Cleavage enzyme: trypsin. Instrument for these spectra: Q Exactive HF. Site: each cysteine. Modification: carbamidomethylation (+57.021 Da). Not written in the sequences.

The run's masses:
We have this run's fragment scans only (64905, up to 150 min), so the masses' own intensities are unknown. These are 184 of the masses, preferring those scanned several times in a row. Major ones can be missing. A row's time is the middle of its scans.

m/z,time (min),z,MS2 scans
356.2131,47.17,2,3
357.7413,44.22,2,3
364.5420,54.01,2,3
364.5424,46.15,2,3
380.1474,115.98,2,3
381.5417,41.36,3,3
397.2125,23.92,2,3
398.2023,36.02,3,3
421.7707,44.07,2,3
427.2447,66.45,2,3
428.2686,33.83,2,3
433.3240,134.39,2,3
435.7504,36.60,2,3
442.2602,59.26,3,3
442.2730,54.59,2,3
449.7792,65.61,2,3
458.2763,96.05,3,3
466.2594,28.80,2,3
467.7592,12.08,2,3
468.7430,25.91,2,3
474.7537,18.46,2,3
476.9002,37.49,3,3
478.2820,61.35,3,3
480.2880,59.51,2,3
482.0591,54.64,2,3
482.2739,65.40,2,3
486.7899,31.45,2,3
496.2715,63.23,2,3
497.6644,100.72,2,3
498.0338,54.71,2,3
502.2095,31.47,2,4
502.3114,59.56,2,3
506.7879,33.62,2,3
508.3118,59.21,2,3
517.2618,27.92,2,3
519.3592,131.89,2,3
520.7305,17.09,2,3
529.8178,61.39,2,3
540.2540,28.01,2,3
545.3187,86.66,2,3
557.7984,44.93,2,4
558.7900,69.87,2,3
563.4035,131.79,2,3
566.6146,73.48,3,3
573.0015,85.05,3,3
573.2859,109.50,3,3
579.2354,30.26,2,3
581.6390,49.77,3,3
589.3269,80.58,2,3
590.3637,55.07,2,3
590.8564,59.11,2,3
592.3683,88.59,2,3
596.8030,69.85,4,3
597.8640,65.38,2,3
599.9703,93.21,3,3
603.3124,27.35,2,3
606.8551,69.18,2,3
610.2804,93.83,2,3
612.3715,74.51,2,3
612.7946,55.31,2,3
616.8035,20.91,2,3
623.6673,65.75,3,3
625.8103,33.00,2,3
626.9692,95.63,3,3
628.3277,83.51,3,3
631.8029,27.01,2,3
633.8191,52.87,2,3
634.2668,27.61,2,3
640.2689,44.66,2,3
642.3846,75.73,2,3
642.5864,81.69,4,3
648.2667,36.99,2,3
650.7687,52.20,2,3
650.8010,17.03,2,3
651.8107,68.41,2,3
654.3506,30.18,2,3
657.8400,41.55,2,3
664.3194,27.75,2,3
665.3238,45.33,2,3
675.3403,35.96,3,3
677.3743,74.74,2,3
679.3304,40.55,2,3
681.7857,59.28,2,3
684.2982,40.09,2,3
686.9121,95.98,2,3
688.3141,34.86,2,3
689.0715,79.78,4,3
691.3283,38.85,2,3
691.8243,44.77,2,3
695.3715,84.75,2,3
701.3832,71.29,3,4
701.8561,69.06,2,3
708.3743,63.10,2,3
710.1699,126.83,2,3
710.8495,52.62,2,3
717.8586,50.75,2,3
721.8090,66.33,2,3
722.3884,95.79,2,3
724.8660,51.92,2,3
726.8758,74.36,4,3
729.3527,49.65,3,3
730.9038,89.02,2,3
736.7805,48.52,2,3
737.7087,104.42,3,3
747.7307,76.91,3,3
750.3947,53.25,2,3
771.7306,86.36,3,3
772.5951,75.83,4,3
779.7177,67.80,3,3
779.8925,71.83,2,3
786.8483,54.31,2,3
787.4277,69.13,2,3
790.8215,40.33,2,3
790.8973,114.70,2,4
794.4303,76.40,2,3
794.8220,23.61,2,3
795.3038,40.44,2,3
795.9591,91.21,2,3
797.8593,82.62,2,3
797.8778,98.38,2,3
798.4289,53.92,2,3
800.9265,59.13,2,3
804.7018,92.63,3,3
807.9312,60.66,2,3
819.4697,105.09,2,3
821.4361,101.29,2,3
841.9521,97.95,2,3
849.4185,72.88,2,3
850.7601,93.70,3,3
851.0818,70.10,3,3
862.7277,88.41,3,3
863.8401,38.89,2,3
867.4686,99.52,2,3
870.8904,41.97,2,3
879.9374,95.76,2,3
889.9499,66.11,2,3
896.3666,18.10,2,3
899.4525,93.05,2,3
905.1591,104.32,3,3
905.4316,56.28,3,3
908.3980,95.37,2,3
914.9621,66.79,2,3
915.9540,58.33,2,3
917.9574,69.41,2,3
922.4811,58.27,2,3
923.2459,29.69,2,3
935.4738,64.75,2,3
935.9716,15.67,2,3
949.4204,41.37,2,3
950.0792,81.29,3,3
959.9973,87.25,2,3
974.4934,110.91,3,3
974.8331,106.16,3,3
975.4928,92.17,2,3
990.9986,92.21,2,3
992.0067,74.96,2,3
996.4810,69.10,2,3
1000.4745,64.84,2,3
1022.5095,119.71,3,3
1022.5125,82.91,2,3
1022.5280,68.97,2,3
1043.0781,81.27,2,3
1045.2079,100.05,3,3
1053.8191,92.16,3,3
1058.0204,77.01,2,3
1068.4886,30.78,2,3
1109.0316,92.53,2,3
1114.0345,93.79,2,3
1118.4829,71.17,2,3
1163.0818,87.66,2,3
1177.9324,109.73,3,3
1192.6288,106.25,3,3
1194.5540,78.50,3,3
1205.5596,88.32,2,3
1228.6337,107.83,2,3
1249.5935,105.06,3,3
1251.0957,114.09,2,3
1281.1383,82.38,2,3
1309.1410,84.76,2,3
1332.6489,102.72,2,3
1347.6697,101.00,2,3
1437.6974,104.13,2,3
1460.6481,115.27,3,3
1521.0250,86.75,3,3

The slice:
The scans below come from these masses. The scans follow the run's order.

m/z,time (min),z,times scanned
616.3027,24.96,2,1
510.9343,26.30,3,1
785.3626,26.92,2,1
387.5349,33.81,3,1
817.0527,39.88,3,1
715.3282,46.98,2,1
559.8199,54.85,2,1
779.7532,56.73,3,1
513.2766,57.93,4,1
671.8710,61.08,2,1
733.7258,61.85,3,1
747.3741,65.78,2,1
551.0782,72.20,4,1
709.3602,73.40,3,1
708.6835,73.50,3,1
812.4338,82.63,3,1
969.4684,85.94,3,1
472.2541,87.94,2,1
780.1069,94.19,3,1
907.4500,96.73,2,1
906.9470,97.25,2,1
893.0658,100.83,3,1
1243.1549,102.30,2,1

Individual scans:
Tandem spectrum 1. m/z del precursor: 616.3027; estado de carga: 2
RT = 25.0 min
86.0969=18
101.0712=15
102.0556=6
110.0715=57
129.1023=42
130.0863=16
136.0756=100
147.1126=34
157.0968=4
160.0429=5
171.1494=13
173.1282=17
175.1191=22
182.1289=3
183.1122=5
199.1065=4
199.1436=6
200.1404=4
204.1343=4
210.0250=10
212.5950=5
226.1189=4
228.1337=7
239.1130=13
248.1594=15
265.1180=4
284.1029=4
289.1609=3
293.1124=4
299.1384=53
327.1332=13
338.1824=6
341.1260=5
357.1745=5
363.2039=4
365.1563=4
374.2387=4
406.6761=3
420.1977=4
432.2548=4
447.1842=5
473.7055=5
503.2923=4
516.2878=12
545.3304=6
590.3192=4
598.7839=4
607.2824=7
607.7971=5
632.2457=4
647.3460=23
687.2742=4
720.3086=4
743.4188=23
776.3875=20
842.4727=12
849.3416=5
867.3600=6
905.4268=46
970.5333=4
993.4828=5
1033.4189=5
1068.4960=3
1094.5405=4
Likeliest peptide: HTGFDEPTVTK - almost certain
Explained peaks: E immonium at 102.0556, H immonium at 110.0715, y1-H2O at 129.1023, y1-NH3 at 130.0863, y1 at 147.1126, b2 at 239.1130, y2 at 248.1594, y5 at 545.3304, precursor-NH3++ at 607.7971, b6 at 687.2742, b8-H2O at 867.3600, y9 at 993.4828, y10 at 1094.5405

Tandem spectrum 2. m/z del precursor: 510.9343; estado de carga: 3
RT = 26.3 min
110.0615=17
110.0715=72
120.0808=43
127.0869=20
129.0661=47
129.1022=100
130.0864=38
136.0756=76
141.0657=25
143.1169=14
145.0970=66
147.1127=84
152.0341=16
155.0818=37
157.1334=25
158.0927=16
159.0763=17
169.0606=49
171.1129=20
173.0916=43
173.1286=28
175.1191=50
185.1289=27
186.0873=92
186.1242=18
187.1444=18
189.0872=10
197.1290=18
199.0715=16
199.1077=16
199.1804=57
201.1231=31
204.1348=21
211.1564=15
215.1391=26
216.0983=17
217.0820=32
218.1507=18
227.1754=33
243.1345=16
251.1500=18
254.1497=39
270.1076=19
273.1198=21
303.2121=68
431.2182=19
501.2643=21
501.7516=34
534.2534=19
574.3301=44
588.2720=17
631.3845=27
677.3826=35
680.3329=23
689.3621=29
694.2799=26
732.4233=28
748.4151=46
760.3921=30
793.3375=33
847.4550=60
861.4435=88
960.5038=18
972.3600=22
Likeliest peptide: GQLGNTVTADGVDKR - almost certain
Explained peaks: a2 at 158.0927, b2-NH3 at 169.0606, y1 at 175.1191, b2 at 186.0873, internal GNT at 273.1198, y2 at 303.2121, y8++ at 431.2182, y5 at 574.3301, y6 at 689.3621, y7 at 760.3921, y8 at 861.4435, y9 at 960.5038

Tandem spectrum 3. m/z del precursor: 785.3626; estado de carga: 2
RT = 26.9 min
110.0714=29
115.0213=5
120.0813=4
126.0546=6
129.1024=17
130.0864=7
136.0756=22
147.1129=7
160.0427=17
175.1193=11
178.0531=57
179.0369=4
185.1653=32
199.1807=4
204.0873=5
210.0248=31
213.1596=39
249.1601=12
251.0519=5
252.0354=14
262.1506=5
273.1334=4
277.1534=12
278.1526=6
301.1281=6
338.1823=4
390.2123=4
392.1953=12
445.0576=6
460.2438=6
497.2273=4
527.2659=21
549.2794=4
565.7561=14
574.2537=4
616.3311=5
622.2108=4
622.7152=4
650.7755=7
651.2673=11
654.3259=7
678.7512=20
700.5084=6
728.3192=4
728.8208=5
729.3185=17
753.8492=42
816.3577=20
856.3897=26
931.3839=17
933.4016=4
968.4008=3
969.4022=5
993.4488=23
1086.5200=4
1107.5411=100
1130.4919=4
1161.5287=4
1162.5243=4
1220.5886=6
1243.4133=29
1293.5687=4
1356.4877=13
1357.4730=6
Likeliest peptide: IYYHHSDYVGGMK - almost certain
Explained peaks: H immonium at 110.0714, y1-H2O at 129.1024, y1-NH3 at 130.0864, Y immonium at 136.0756, y1 at 147.1129, a2 at 249.1601, b2 at 277.1534, y2 at 278.1526, y4 at 392.1953, y9++ at 497.2273, y10++ at 565.7561, y6 at 654.3259, y12++ at 728.8208, y8 at 856.3897, y9 at 993.4488, y10 at 1130.4919, y11 at 1293.5687

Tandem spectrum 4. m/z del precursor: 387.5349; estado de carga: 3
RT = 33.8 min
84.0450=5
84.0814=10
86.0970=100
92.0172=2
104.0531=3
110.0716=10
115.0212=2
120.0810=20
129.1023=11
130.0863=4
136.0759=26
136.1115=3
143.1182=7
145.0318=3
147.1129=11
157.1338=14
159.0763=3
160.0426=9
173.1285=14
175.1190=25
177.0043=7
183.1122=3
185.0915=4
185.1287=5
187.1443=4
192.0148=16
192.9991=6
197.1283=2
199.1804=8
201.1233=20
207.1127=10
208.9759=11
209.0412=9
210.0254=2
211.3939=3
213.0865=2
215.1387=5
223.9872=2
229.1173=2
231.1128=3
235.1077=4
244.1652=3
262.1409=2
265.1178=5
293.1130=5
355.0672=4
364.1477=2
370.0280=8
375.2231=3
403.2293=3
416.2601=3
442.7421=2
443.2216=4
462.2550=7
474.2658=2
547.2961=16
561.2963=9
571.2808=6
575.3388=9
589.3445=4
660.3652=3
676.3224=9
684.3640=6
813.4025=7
Likeliest peptide: LAYEIQHMR - almost certain
Explained peaks: E-H2O immonium at 84.0450, L/I immonium at 86.0970, M immonium at 104.0531, H immonium at 110.0716, Y immonium at 136.0759, a2 at 157.1338, y1 at 175.1190, b2 at 185.1287, y3 at 443.2216, y4 at 571.2808, y5 at 684.3640, y6 at 813.4025

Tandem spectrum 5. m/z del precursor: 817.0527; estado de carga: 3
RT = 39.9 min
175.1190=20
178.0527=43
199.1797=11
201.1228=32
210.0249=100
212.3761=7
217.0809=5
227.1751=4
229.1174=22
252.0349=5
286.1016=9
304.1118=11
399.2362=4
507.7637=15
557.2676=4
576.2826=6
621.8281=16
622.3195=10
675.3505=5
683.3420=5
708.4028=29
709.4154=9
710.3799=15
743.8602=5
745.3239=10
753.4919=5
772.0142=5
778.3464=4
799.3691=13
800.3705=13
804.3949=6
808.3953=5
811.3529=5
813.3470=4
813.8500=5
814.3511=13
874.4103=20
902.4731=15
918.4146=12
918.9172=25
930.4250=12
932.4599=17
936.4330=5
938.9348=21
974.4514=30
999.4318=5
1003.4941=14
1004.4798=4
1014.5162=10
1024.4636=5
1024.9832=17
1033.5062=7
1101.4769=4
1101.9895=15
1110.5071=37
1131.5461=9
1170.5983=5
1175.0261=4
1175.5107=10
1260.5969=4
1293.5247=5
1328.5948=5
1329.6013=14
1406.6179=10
Likeliest peptide: VEGNTAENFEDIDKAPEERER with an M+1 precursor - almost certain
Explained peaks: y1 at 175.1190, a2 at 201.1228, b2 at 229.1174, y8++ at 507.7637, y10++ at 621.8281, y12++ at 743.8602, y13-H2O++ at 808.3953, y14++ at 874.4103, b17++ at 930.4250, y15++ at 938.9348, y16++ at 974.4514, y8 at 1014.5162, y17++ at 1024.9832, y19-NH3++ at 1101.9895, y19++ at 1110.5071, y20++ at 1175.0261

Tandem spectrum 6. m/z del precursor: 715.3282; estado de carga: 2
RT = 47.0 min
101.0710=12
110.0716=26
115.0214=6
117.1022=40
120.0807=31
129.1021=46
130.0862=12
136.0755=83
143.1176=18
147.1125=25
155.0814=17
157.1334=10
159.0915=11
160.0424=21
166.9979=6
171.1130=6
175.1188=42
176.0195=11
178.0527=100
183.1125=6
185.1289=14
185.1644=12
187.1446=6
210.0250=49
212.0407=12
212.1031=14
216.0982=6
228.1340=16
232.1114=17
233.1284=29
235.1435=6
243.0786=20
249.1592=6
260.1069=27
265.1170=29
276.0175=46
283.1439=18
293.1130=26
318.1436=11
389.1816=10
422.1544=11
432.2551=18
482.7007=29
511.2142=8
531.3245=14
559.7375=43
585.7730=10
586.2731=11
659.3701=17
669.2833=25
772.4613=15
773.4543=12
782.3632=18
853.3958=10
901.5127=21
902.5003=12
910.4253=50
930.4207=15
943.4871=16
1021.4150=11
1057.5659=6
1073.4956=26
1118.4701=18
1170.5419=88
Likeliest peptide: VCPYGAISYEDR - almost certain
Explained peaks: Y immonium at 136.0755, y1 at 175.1188, a2 at 232.1114, b2 at 260.1069, internal PYG at 318.1436, internal PYGA at 389.1816, y10++ at 585.7730, y10++ iso1 at 586.2731, y5 at 669.2833, y6 at 782.3632, y7 at 853.3958, y8 at 910.4253, y9 at 1073.4956, y10 at 1170.5419

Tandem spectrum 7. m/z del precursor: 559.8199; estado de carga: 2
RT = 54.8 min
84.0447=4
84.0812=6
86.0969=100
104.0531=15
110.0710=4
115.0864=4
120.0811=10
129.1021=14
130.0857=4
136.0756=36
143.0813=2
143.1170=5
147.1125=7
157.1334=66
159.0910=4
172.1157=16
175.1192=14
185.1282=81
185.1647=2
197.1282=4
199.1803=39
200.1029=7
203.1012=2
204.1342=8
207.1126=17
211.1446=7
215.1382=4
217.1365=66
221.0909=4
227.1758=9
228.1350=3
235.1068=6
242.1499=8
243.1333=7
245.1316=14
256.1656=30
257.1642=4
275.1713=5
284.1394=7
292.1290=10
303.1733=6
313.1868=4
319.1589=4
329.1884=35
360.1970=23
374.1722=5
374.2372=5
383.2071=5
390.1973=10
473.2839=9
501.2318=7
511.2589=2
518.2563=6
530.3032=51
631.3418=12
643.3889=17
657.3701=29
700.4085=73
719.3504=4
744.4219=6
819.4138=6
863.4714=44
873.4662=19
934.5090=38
Likeliest peptide: ALAYGLGIGGAR - almost certain
Explained peaks: L/I immonium at 86.0969, Y immonium at 136.0756, a2 at 157.1334, y1 at 175.1192, b2 at 185.1282, internal AY-CO at 207.1126, internal YG at 221.0909, internal GLG at 228.1350, internal AY at 235.1068, b3 at 256.1656, internal AYG at 292.1290, y3 at 303.1733, y4 at 360.1970, y5 at 473.2839, y6 at 530.3032, y7 at 643.3889, y8 at 700.4085, y9 at 863.4714, y10 at 934.5090
Probable co-eluting peptide: MIELIQADGK, 2+, precursor 559.30. Ions: y1 at 147.1125, y2 at 204.1342, b2 at 245.1316, y3 at 319.1589, b3 at 374.1722, y4 at 390.1973, y5 at 518.2563, y6 at 631.3418, y7 at 744.4219, y8 at 873.4662

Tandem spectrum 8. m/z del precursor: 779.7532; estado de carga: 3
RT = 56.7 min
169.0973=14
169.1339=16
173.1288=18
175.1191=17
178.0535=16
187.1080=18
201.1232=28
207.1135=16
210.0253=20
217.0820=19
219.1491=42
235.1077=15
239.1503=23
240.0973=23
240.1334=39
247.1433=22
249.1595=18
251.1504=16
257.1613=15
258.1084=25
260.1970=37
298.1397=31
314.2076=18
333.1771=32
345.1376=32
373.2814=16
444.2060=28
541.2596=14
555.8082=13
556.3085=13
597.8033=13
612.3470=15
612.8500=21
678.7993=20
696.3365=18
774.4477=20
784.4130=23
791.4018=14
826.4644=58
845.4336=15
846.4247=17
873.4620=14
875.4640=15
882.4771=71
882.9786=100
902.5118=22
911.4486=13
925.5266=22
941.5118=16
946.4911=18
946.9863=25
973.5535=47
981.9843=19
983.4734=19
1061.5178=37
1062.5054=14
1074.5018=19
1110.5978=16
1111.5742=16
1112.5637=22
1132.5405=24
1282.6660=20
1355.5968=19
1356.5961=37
Likeliest peptide: VSEQKPVTAGDLHAEGAMAALLK with an M+1 precursor - more likely than not
Explained peaks: b2-H2O at 169.0973, b2 at 187.1080, internal AEG-H2O at 240.0973, internal AEG at 258.1084, y2 at 260.1970, b3-H2O at 298.1397, y3 at 373.2814, b4 at 444.2060, internal PVTAGD at 541.2596, y11++ at 556.3085, y12++ at 612.8500, y8 at 774.4477, y18++ at 882.9786, b18++ at 911.4486, y11 at 1111.5742, b11 at 1112.5637

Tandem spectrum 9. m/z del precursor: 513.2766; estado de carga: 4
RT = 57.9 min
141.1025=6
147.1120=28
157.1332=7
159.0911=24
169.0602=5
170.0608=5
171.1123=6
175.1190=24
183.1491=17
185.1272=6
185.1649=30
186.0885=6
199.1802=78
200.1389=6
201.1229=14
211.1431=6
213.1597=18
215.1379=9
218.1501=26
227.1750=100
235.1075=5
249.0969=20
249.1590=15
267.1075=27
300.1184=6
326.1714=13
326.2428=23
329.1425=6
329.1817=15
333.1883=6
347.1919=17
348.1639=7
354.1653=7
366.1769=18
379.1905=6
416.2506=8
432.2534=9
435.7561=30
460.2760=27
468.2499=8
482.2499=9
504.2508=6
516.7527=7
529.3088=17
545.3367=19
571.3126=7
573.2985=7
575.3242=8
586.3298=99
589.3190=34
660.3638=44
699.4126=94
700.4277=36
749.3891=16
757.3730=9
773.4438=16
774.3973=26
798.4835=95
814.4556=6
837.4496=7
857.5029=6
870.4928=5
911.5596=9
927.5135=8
Likeliest peptide: EHVAKPSDVLSIGQEIEAK - highly likely
Explained peaks: y1 at 147.1120, y2-H2O at 200.1389, y2-NH3 at 201.1229, y2 at 218.1501, b2-H2O at 249.0969, b2 at 267.1075, internal PSD at 300.1184, y3-H2O at 329.1817, y3 at 347.1919, b3-H2O at 348.1639, b3 at 366.1769, y7-NH3++ at 379.1905, y4 at 460.2760, b9++ at 482.2499, y5-H2O at 571.3126, b11-H2O++ at 573.2985, y5 at 589.3190, b7 at 749.3891, y7-NH3 at 757.3730, y7 at 774.3973

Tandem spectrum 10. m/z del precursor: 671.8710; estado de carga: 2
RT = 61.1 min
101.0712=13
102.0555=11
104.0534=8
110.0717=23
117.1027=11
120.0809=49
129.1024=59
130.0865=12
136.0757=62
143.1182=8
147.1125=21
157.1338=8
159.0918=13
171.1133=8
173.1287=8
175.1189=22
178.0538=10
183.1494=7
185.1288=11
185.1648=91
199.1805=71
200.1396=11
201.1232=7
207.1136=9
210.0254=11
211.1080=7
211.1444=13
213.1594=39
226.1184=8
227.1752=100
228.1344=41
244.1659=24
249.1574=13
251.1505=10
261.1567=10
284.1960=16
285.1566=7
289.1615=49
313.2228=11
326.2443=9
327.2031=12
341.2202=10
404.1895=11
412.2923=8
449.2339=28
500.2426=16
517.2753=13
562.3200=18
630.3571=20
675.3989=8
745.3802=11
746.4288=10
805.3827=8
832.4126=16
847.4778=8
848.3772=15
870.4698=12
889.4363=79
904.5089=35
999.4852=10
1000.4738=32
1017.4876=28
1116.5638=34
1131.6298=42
Likeliest peptide: LLVQGSDLLDNR - almost certain
Explained peaks: Q immonium at 101.0712, y1 at 175.1189, a2 at 199.1805, b2 at 227.1752, internal VQG at 285.1566, y2 at 289.1615, b3 at 326.2443, internal LVQ at 341.2202, y3 at 404.1895, y4-NH3 at 500.2426, y4 at 517.2753, y5 at 630.3571, y6 at 745.3802, y7 at 832.4126, y8 at 889.4363, y9-H2O at 999.4852, y9-NH3 at 1000.4738, y9 at 1017.4876, y10 at 1116.5638

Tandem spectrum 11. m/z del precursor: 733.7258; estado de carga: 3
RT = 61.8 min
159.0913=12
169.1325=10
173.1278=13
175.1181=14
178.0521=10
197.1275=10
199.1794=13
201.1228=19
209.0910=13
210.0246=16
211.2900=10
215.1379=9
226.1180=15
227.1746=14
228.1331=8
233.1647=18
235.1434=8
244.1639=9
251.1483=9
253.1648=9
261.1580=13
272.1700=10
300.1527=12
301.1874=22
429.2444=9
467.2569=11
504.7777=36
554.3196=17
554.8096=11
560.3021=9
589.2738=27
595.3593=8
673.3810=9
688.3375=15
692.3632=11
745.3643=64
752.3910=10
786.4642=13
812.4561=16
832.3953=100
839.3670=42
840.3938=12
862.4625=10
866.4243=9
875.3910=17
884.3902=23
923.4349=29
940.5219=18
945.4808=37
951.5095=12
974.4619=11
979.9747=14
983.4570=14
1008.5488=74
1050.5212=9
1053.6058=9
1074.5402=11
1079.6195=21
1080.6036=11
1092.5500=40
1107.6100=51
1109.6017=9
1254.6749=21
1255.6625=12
Likeliest peptide: LRPVESPTAGVFLSGVCQGPK - almost certain
Explained peaks: internal PV-CO at 169.1325, internal LS-CO at 173.1278, b3-H2O++ at 175.1181, internal PV at 197.1275, internal LS at 201.1228, internal AGV at 228.1331, internal FL-CO at 233.1647, y2 at 244.1639, b2-NH3 at 253.1648, internal FL at 261.1580, y3 at 301.1874, y4 at 429.2444, b9-H2O++ at 467.2569, b10++ at 504.7777, b11++ at 554.3196, y5 at 589.2738, b5 at 595.3593, y6 at 688.3375, y7 at 745.3643, y8 at 832.3953, b8-H2O at 862.4625, y9 at 945.4808, b9 at 951.5095, b10 at 1008.5488, y10-H2O at 1074.5402, a11 at 1079.6195, y10 at 1092.5500, b11 at 1107.6100, b12 at 1254.6749

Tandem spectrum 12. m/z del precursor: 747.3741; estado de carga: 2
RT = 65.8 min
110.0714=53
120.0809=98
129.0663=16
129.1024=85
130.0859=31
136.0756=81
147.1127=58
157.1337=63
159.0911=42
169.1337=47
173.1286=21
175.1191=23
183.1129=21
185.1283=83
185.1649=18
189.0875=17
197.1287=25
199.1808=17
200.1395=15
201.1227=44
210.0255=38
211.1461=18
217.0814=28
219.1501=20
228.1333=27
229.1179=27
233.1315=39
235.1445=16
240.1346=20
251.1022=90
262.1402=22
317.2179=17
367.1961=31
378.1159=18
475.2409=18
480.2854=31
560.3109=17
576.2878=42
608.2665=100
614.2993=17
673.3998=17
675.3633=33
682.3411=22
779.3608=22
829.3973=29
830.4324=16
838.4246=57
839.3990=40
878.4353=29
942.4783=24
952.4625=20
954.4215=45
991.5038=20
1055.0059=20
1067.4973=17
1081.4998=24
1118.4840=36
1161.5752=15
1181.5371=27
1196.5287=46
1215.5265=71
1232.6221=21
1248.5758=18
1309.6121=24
Likeliest peptide: IALDEDDEIIGYK - almost certain
Explained peaks: y1-H2O at 129.1024, y1-NH3 at 130.0859, Y immonium at 136.0756, y1 at 147.1127, a2 at 157.1337, b2 at 185.1283, y3 at 367.1961, y4 at 480.2854, y8 at 952.4625, y9 at 1081.4998, y10 at 1196.5287, y11 at 1309.6121

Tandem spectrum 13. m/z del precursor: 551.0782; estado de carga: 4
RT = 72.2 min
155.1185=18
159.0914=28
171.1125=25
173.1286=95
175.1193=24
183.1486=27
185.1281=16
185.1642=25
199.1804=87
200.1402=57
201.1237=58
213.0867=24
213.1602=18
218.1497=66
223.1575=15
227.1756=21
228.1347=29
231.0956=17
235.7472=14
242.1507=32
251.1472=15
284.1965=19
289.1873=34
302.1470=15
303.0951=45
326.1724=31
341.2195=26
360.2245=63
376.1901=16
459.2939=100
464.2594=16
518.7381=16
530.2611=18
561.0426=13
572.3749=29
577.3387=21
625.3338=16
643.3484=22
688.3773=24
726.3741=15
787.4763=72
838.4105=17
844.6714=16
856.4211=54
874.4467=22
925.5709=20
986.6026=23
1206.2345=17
Likeliest peptide: IINIHTIKPLDEELIVAAAK - highly likely
Explained peaks: a2 at 199.1804, y2-H2O at 200.1402, y2-NH3 at 201.1237, y2 at 218.1497, b2 at 227.1756, internal VAA at 242.1507, internal IVA at 284.1965, y3 at 289.1873, internal PLD at 326.1724, b3 at 341.2195, y4 at 360.2245, y5 at 459.2939, y6 at 572.3749, b7-H2O at 787.4763

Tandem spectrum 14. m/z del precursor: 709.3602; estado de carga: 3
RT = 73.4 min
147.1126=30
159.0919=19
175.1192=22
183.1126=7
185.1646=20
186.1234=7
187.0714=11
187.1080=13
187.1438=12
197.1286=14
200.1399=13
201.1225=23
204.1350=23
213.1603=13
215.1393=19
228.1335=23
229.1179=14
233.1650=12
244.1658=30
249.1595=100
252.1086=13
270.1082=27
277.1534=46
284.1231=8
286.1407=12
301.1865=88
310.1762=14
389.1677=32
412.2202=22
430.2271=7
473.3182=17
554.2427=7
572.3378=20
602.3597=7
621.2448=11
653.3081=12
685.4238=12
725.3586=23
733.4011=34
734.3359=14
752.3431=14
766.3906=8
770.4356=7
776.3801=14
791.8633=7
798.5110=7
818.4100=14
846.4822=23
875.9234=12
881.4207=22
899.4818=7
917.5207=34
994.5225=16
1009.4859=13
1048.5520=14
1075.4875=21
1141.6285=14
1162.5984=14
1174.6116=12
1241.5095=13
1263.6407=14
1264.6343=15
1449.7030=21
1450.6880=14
Likeliest peptide: HNNWSITTDDGINLLEPGK with an M+2 precursor - highly likely
Explained peaks: y1 at 147.1126, W immonium at 159.0919, y2-H2O at 186.1234, y2-NH3 at 187.1080, y2 at 204.1350, b2 at 252.1086, internal EPG at 284.1231, internal DGI at 286.1407, y3 at 301.1865, y4-H2O at 412.2202, y4 at 430.2271, b5-H2O at 621.2448, b6-H2O at 734.3359, b6 at 752.3431, y7 at 770.4356, b11 at 1241.5095

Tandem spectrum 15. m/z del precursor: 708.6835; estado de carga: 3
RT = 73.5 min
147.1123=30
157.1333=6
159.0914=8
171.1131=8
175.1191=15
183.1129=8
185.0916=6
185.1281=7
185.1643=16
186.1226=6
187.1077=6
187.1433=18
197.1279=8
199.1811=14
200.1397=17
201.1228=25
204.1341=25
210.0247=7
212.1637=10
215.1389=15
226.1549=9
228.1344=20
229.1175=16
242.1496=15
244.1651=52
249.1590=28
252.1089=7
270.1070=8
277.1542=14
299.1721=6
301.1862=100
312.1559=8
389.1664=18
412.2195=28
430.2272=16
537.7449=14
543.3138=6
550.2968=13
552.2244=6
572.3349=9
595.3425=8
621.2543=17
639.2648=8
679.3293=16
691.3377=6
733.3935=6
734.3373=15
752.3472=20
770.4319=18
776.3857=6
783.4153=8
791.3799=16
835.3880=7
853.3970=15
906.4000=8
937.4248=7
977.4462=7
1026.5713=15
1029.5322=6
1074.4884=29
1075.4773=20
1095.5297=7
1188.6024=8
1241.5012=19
Likeliest peptide: HNNWSITTDDGINLLEPGK - almost certain
Explained peaks: y1 at 147.1123, W immonium at 159.0914, y2-H2O at 186.1226, y2-NH3 at 187.1077, y2 at 204.1341, b2 at 252.1089, y3 at 301.1862, y4-H2O at 412.2195, y4 at 430.2272, y5 at 543.3138, b4 at 552.2244, b11++ at 621.2543, b5 at 639.2648, b6-H2O at 734.3373, b6 at 752.3472, y7 at 770.4319, b14++ at 791.3799, b7-H2O at 835.3880, b7 at 853.3970, b8-NH3 at 937.4248, b11 at 1241.5012

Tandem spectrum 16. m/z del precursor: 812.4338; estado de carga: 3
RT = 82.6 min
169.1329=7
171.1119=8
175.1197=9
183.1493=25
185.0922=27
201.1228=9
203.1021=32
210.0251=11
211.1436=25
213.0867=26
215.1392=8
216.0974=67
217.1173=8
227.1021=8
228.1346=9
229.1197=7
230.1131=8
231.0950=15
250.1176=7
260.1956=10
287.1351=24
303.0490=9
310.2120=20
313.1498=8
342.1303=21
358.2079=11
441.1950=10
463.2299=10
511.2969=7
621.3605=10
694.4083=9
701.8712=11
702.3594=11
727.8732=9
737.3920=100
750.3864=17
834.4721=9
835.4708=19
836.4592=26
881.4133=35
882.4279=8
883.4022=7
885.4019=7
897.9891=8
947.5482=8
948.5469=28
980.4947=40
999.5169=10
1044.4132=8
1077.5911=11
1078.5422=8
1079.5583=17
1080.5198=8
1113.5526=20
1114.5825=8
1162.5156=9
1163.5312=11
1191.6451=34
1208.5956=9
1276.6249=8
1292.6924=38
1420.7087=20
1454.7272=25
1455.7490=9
Likeliest peptide: TNAPIVVGLDPMLNYVPEHVQK with an M+1 precursor - highly likely
Explained peaks: b2 at 216.0974, b3 at 287.1351, internal PIV at 310.2120, internal VPEH at 463.2299, y4 at 511.2969, y12++ at 727.8732, y6 at 737.3920, y7 at 836.4592, y8 at 999.5169, b11 at 1077.5911

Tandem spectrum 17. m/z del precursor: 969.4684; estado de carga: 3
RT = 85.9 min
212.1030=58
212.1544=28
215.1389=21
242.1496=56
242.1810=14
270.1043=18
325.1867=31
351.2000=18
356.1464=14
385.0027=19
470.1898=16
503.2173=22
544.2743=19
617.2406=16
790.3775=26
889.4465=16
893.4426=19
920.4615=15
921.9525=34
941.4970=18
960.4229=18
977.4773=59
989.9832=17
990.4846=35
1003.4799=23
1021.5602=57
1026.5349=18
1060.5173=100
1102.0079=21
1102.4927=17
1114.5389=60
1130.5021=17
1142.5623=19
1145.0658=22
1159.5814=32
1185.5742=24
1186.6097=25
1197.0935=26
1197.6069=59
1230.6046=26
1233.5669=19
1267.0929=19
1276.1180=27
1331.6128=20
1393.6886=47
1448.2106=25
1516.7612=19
Likeliest peptide: FPEENPWLNAADKYAVGNVVEGCVAR with an M+1 precursor - about even; alternatively FPEEN[Deamidated]PWLNAADKYAVGNVVEGCVAR - less likely; alternatively FPEENPWLN[Deamidated]AADKYAVGNVVEGCVAR - less likely
Either deamidation, or the instrument picked a heavier isotope.
Explained peaks (first sequence): b4 at 503.2173, b5 at 617.2406, y7 at 790.3775, y8 at 889.4465, y9 at 1003.4799, y10 at 1060.5173, y11-NH3 at 1142.5623, y21++ at 1145.0658, y11 at 1159.5814, y12 at 1230.6046, y13 at 1393.6886

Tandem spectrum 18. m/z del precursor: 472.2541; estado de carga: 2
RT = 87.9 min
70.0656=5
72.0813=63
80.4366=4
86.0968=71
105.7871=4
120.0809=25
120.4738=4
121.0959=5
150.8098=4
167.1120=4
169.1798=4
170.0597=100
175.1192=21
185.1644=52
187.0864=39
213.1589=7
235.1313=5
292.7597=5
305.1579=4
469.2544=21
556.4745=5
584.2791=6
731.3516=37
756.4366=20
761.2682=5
Likeliest peptide: VLFDFFR - highly likely
Explained peaks: V immonium at 72.0813, L/I immonium at 86.0968, F immonium at 120.0809, y1 at 175.1192, a2 at 185.1644, b2 at 213.1589, y2-NH3 at 305.1579, y3 at 469.2544, y4 at 584.2791, y5 at 731.3516

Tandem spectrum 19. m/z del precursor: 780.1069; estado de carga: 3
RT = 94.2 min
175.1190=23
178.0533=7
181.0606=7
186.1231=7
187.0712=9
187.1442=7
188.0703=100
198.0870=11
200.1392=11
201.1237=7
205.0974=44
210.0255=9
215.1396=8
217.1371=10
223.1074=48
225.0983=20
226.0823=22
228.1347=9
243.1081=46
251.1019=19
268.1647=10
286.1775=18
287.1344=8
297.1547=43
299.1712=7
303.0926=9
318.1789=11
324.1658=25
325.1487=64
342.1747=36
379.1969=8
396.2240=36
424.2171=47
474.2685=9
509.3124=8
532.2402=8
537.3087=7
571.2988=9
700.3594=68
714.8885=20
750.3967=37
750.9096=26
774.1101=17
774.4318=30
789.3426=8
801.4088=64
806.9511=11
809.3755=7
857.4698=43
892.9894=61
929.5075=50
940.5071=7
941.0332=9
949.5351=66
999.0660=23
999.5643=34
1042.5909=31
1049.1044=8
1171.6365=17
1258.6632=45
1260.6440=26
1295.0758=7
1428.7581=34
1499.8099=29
Likeliest peptide: QNVVLATIAGLSELKTPEEVAR - almost certain
Explained peaks: y1 at 175.1190, internal TI-CO at 187.1442, internal LS at 201.1237, internal TI at 215.1396, b2-H2O at 225.0983, b2-NH3 at 226.0823, b2 at 243.1081, internal LAT-H2O at 268.1647, internal LAT at 286.1775, b3-H2O at 324.1658, b3-NH3 at 325.1487, b3 at 342.1747, b4-NH3 at 424.2171, y4 at 474.2685, b5-NH3 at 537.3087, y6 at 700.3594, y13++ at 714.8885, y14++ at 750.3967, precursor-H2O+++ at 774.1101, precursor-NH3+++ at 774.4318, y7 at 801.4088, y15++ at 806.9511, y16++ at 857.4698, y17++ at 892.9894, y8 at 929.5075, y18-NH3++ at 941.0332, y18++ at 949.5351, y19++ at 999.0660, y19++ iso1 at 999.5643, y9 at 1042.5909, y10 at 1171.6365, y11 at 1258.6632, y13 at 1428.7581, y14 at 1499.8099

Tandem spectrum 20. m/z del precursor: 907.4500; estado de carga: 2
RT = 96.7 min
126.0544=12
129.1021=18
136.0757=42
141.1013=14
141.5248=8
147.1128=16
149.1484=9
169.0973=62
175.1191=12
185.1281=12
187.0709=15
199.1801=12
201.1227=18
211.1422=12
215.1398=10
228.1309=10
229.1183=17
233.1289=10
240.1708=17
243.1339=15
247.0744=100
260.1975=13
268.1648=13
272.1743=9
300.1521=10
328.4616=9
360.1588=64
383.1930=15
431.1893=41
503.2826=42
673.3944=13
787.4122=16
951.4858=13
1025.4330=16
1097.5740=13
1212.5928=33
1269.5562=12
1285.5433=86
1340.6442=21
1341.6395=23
Likeliest peptide: MDILGADFYNAVDQIK with an M+1 precursor - almost certain
Explained peaks: y1-H2O at 129.1021, Y immonium at 136.0757, y1 at 147.1128, b2 at 247.0744, y2 at 260.1975, b3 at 360.1588, y4 at 503.2826, y6 at 673.3944, y9 at 1097.5740, y10 at 1212.5928, y12 at 1340.6442, y12 iso1 at 1341.6395

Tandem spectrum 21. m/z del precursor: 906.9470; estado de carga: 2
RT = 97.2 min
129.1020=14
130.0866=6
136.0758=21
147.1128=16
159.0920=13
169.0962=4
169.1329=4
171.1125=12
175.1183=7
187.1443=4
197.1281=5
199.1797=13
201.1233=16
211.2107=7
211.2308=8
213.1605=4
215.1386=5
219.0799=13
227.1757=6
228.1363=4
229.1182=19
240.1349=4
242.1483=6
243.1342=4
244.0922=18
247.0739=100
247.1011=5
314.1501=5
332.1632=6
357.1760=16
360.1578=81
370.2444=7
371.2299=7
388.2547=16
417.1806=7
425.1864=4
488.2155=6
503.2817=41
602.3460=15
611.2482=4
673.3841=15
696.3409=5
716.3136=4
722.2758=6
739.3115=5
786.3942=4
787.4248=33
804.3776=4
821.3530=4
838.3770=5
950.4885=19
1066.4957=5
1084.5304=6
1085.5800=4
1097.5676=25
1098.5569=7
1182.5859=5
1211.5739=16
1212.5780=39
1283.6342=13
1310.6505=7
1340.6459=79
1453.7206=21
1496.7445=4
Likeliest peptide: MDILGADFYNAVDQIK - almost certain
Explained peaks: y1-H2O at 129.1020, y1-NH3 at 130.0866, Y immonium at 136.0758, y1 at 147.1128, internal LG at 171.1125, internal IL-CO at 199.1797, internal DI-CO at 201.1233, a2 at 219.0799, internal IL at 227.1757, internal DI at 229.1182, internal QI at 242.1483, internal DQ at 244.0922, b2 at 247.0739, a3 at 332.1632, internal DQI at 357.1760, b3 at 360.1578, y3-H2O at 370.2444, y3-NH3 at 371.2299, y3 at 388.2547, y4 at 503.2817, y5 at 602.3460, y6 at 673.3841, y7 at 787.4248, y8 at 950.4885, y9 at 1097.5676, y10 at 1212.5780, y11 at 1283.6342, y12 at 1340.6459, y13 at 1453.7206

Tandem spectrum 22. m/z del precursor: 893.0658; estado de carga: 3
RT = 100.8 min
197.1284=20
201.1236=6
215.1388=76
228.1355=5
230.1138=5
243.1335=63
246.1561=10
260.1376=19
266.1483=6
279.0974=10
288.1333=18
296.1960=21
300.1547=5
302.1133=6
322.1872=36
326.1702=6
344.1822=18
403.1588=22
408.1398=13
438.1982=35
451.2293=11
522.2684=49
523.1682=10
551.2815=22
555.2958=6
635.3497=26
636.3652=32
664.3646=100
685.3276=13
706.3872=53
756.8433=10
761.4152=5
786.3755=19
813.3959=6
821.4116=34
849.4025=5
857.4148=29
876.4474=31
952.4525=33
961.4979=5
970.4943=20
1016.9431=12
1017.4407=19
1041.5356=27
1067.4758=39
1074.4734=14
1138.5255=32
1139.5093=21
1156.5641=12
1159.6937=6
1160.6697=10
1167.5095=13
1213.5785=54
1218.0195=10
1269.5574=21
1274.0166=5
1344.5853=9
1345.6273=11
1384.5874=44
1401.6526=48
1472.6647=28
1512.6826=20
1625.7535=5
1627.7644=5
Likeliest peptide: IETWDYEDLKDMVDMDAVDAFR - highly likely
Explained peaks: a2 at 215.1388, b2 at 243.1335, y2 at 322.1872, b3-H2O at 326.1702, b3 at 344.1822, internal TWD at 403.1588, internal DYE at 408.1398, internal DYED at 523.1682, y13++ at 756.8433, y14++ at 813.3959, y17++ at 1016.9431, y17++ iso1 at 1017.4407, y18++ at 1074.4734, y10 at 1138.5255, y19++ at 1167.5095, y20++ at 1218.0195, y11 at 1269.5574, y12 at 1384.5874, y13 at 1512.6826, y14 at 1625.7535
Probable co-eluting peptide: LTVAGMGDALATYFEAR, 2+, precursor 893.45. Ions: y2 at 246.1561, y4 at 522.2684, y5 at 685.3276, y6 at 786.3755, y7 at 857.4148, y8 at 970.4943, y9 at 1041.5356, y10 at 1156.5641, y11 at 1213.5785, y13 at 1401.6526

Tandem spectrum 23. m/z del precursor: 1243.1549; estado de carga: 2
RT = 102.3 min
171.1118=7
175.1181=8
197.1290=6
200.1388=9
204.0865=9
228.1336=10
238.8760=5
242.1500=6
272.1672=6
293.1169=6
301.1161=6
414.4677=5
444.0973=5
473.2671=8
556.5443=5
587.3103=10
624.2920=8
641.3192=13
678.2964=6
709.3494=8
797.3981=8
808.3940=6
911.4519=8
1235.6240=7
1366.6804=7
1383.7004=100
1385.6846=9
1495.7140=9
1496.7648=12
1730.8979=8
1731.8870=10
Likeliest peptide: NILGNEIAYIPQAAMNALNPTQK with an M+1 precursor - highly likely
Explained peaks: internal LG at 171.1118, a2 at 200.1388, b2 at 228.1336, y4 at 473.2671, y5 at 587.3103, b6-NH3 at 624.2920, b6 at 641.3192, y13-NH3 at 1366.6804, y13 at 1383.7004, y14 at 1496.7648, y16 at 1730.8979, y16 iso1 at 1731.8870

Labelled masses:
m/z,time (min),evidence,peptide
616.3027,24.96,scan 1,HTGFDEPTVTK
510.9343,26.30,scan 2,GQLGNTVTADGVDKR
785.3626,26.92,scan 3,IYYHHSDYVGGMK
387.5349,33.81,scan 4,LAYEIQHMR
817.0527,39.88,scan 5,VEGNTAENFEDIDKAPEERER with an M+1 precursor
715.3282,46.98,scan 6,VCPYGAISYEDR
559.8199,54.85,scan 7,ALAYGLGIGGAR
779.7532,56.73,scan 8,VSEQKPVTAGDLHAEGAMAALLK with an M+1 precursor (uncertain)
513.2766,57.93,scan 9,EHVAKPSDVLSIGQEIEAK
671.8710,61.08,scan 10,LLVQGSDLLDNR
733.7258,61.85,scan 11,LRPVESPTAGVFLSGVCQGPK
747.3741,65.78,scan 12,IALDEDDEIIGYK
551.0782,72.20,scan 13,IINIHTIKPLDEELIVAAAK
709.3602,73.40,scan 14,HNNWSITTDDGINLLEPGK with an M+2 precursor
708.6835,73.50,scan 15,HNNWSITTDDGINLLEPGK
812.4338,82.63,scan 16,TNAPIVVGLDPMLNYVPEHVQK with an M+1 precursor
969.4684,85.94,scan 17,FPEENPWLNAADKYAVGNVVEGCVAR with an M+1 precursor (uncertain)
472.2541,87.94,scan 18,VLFDFFR
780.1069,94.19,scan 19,QNVVLATIAGLSELKTPEEVAR
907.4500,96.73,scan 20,MDILGADFYNAVDQIK with an M+1 precursor
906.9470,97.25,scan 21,MDILGADFYNAVDQIK
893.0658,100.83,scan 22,IETWDYEDLKDMVDMDAVDAFR
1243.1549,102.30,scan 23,NILGNEIAYIPQAAMNALNPTQK with an M+1 precursor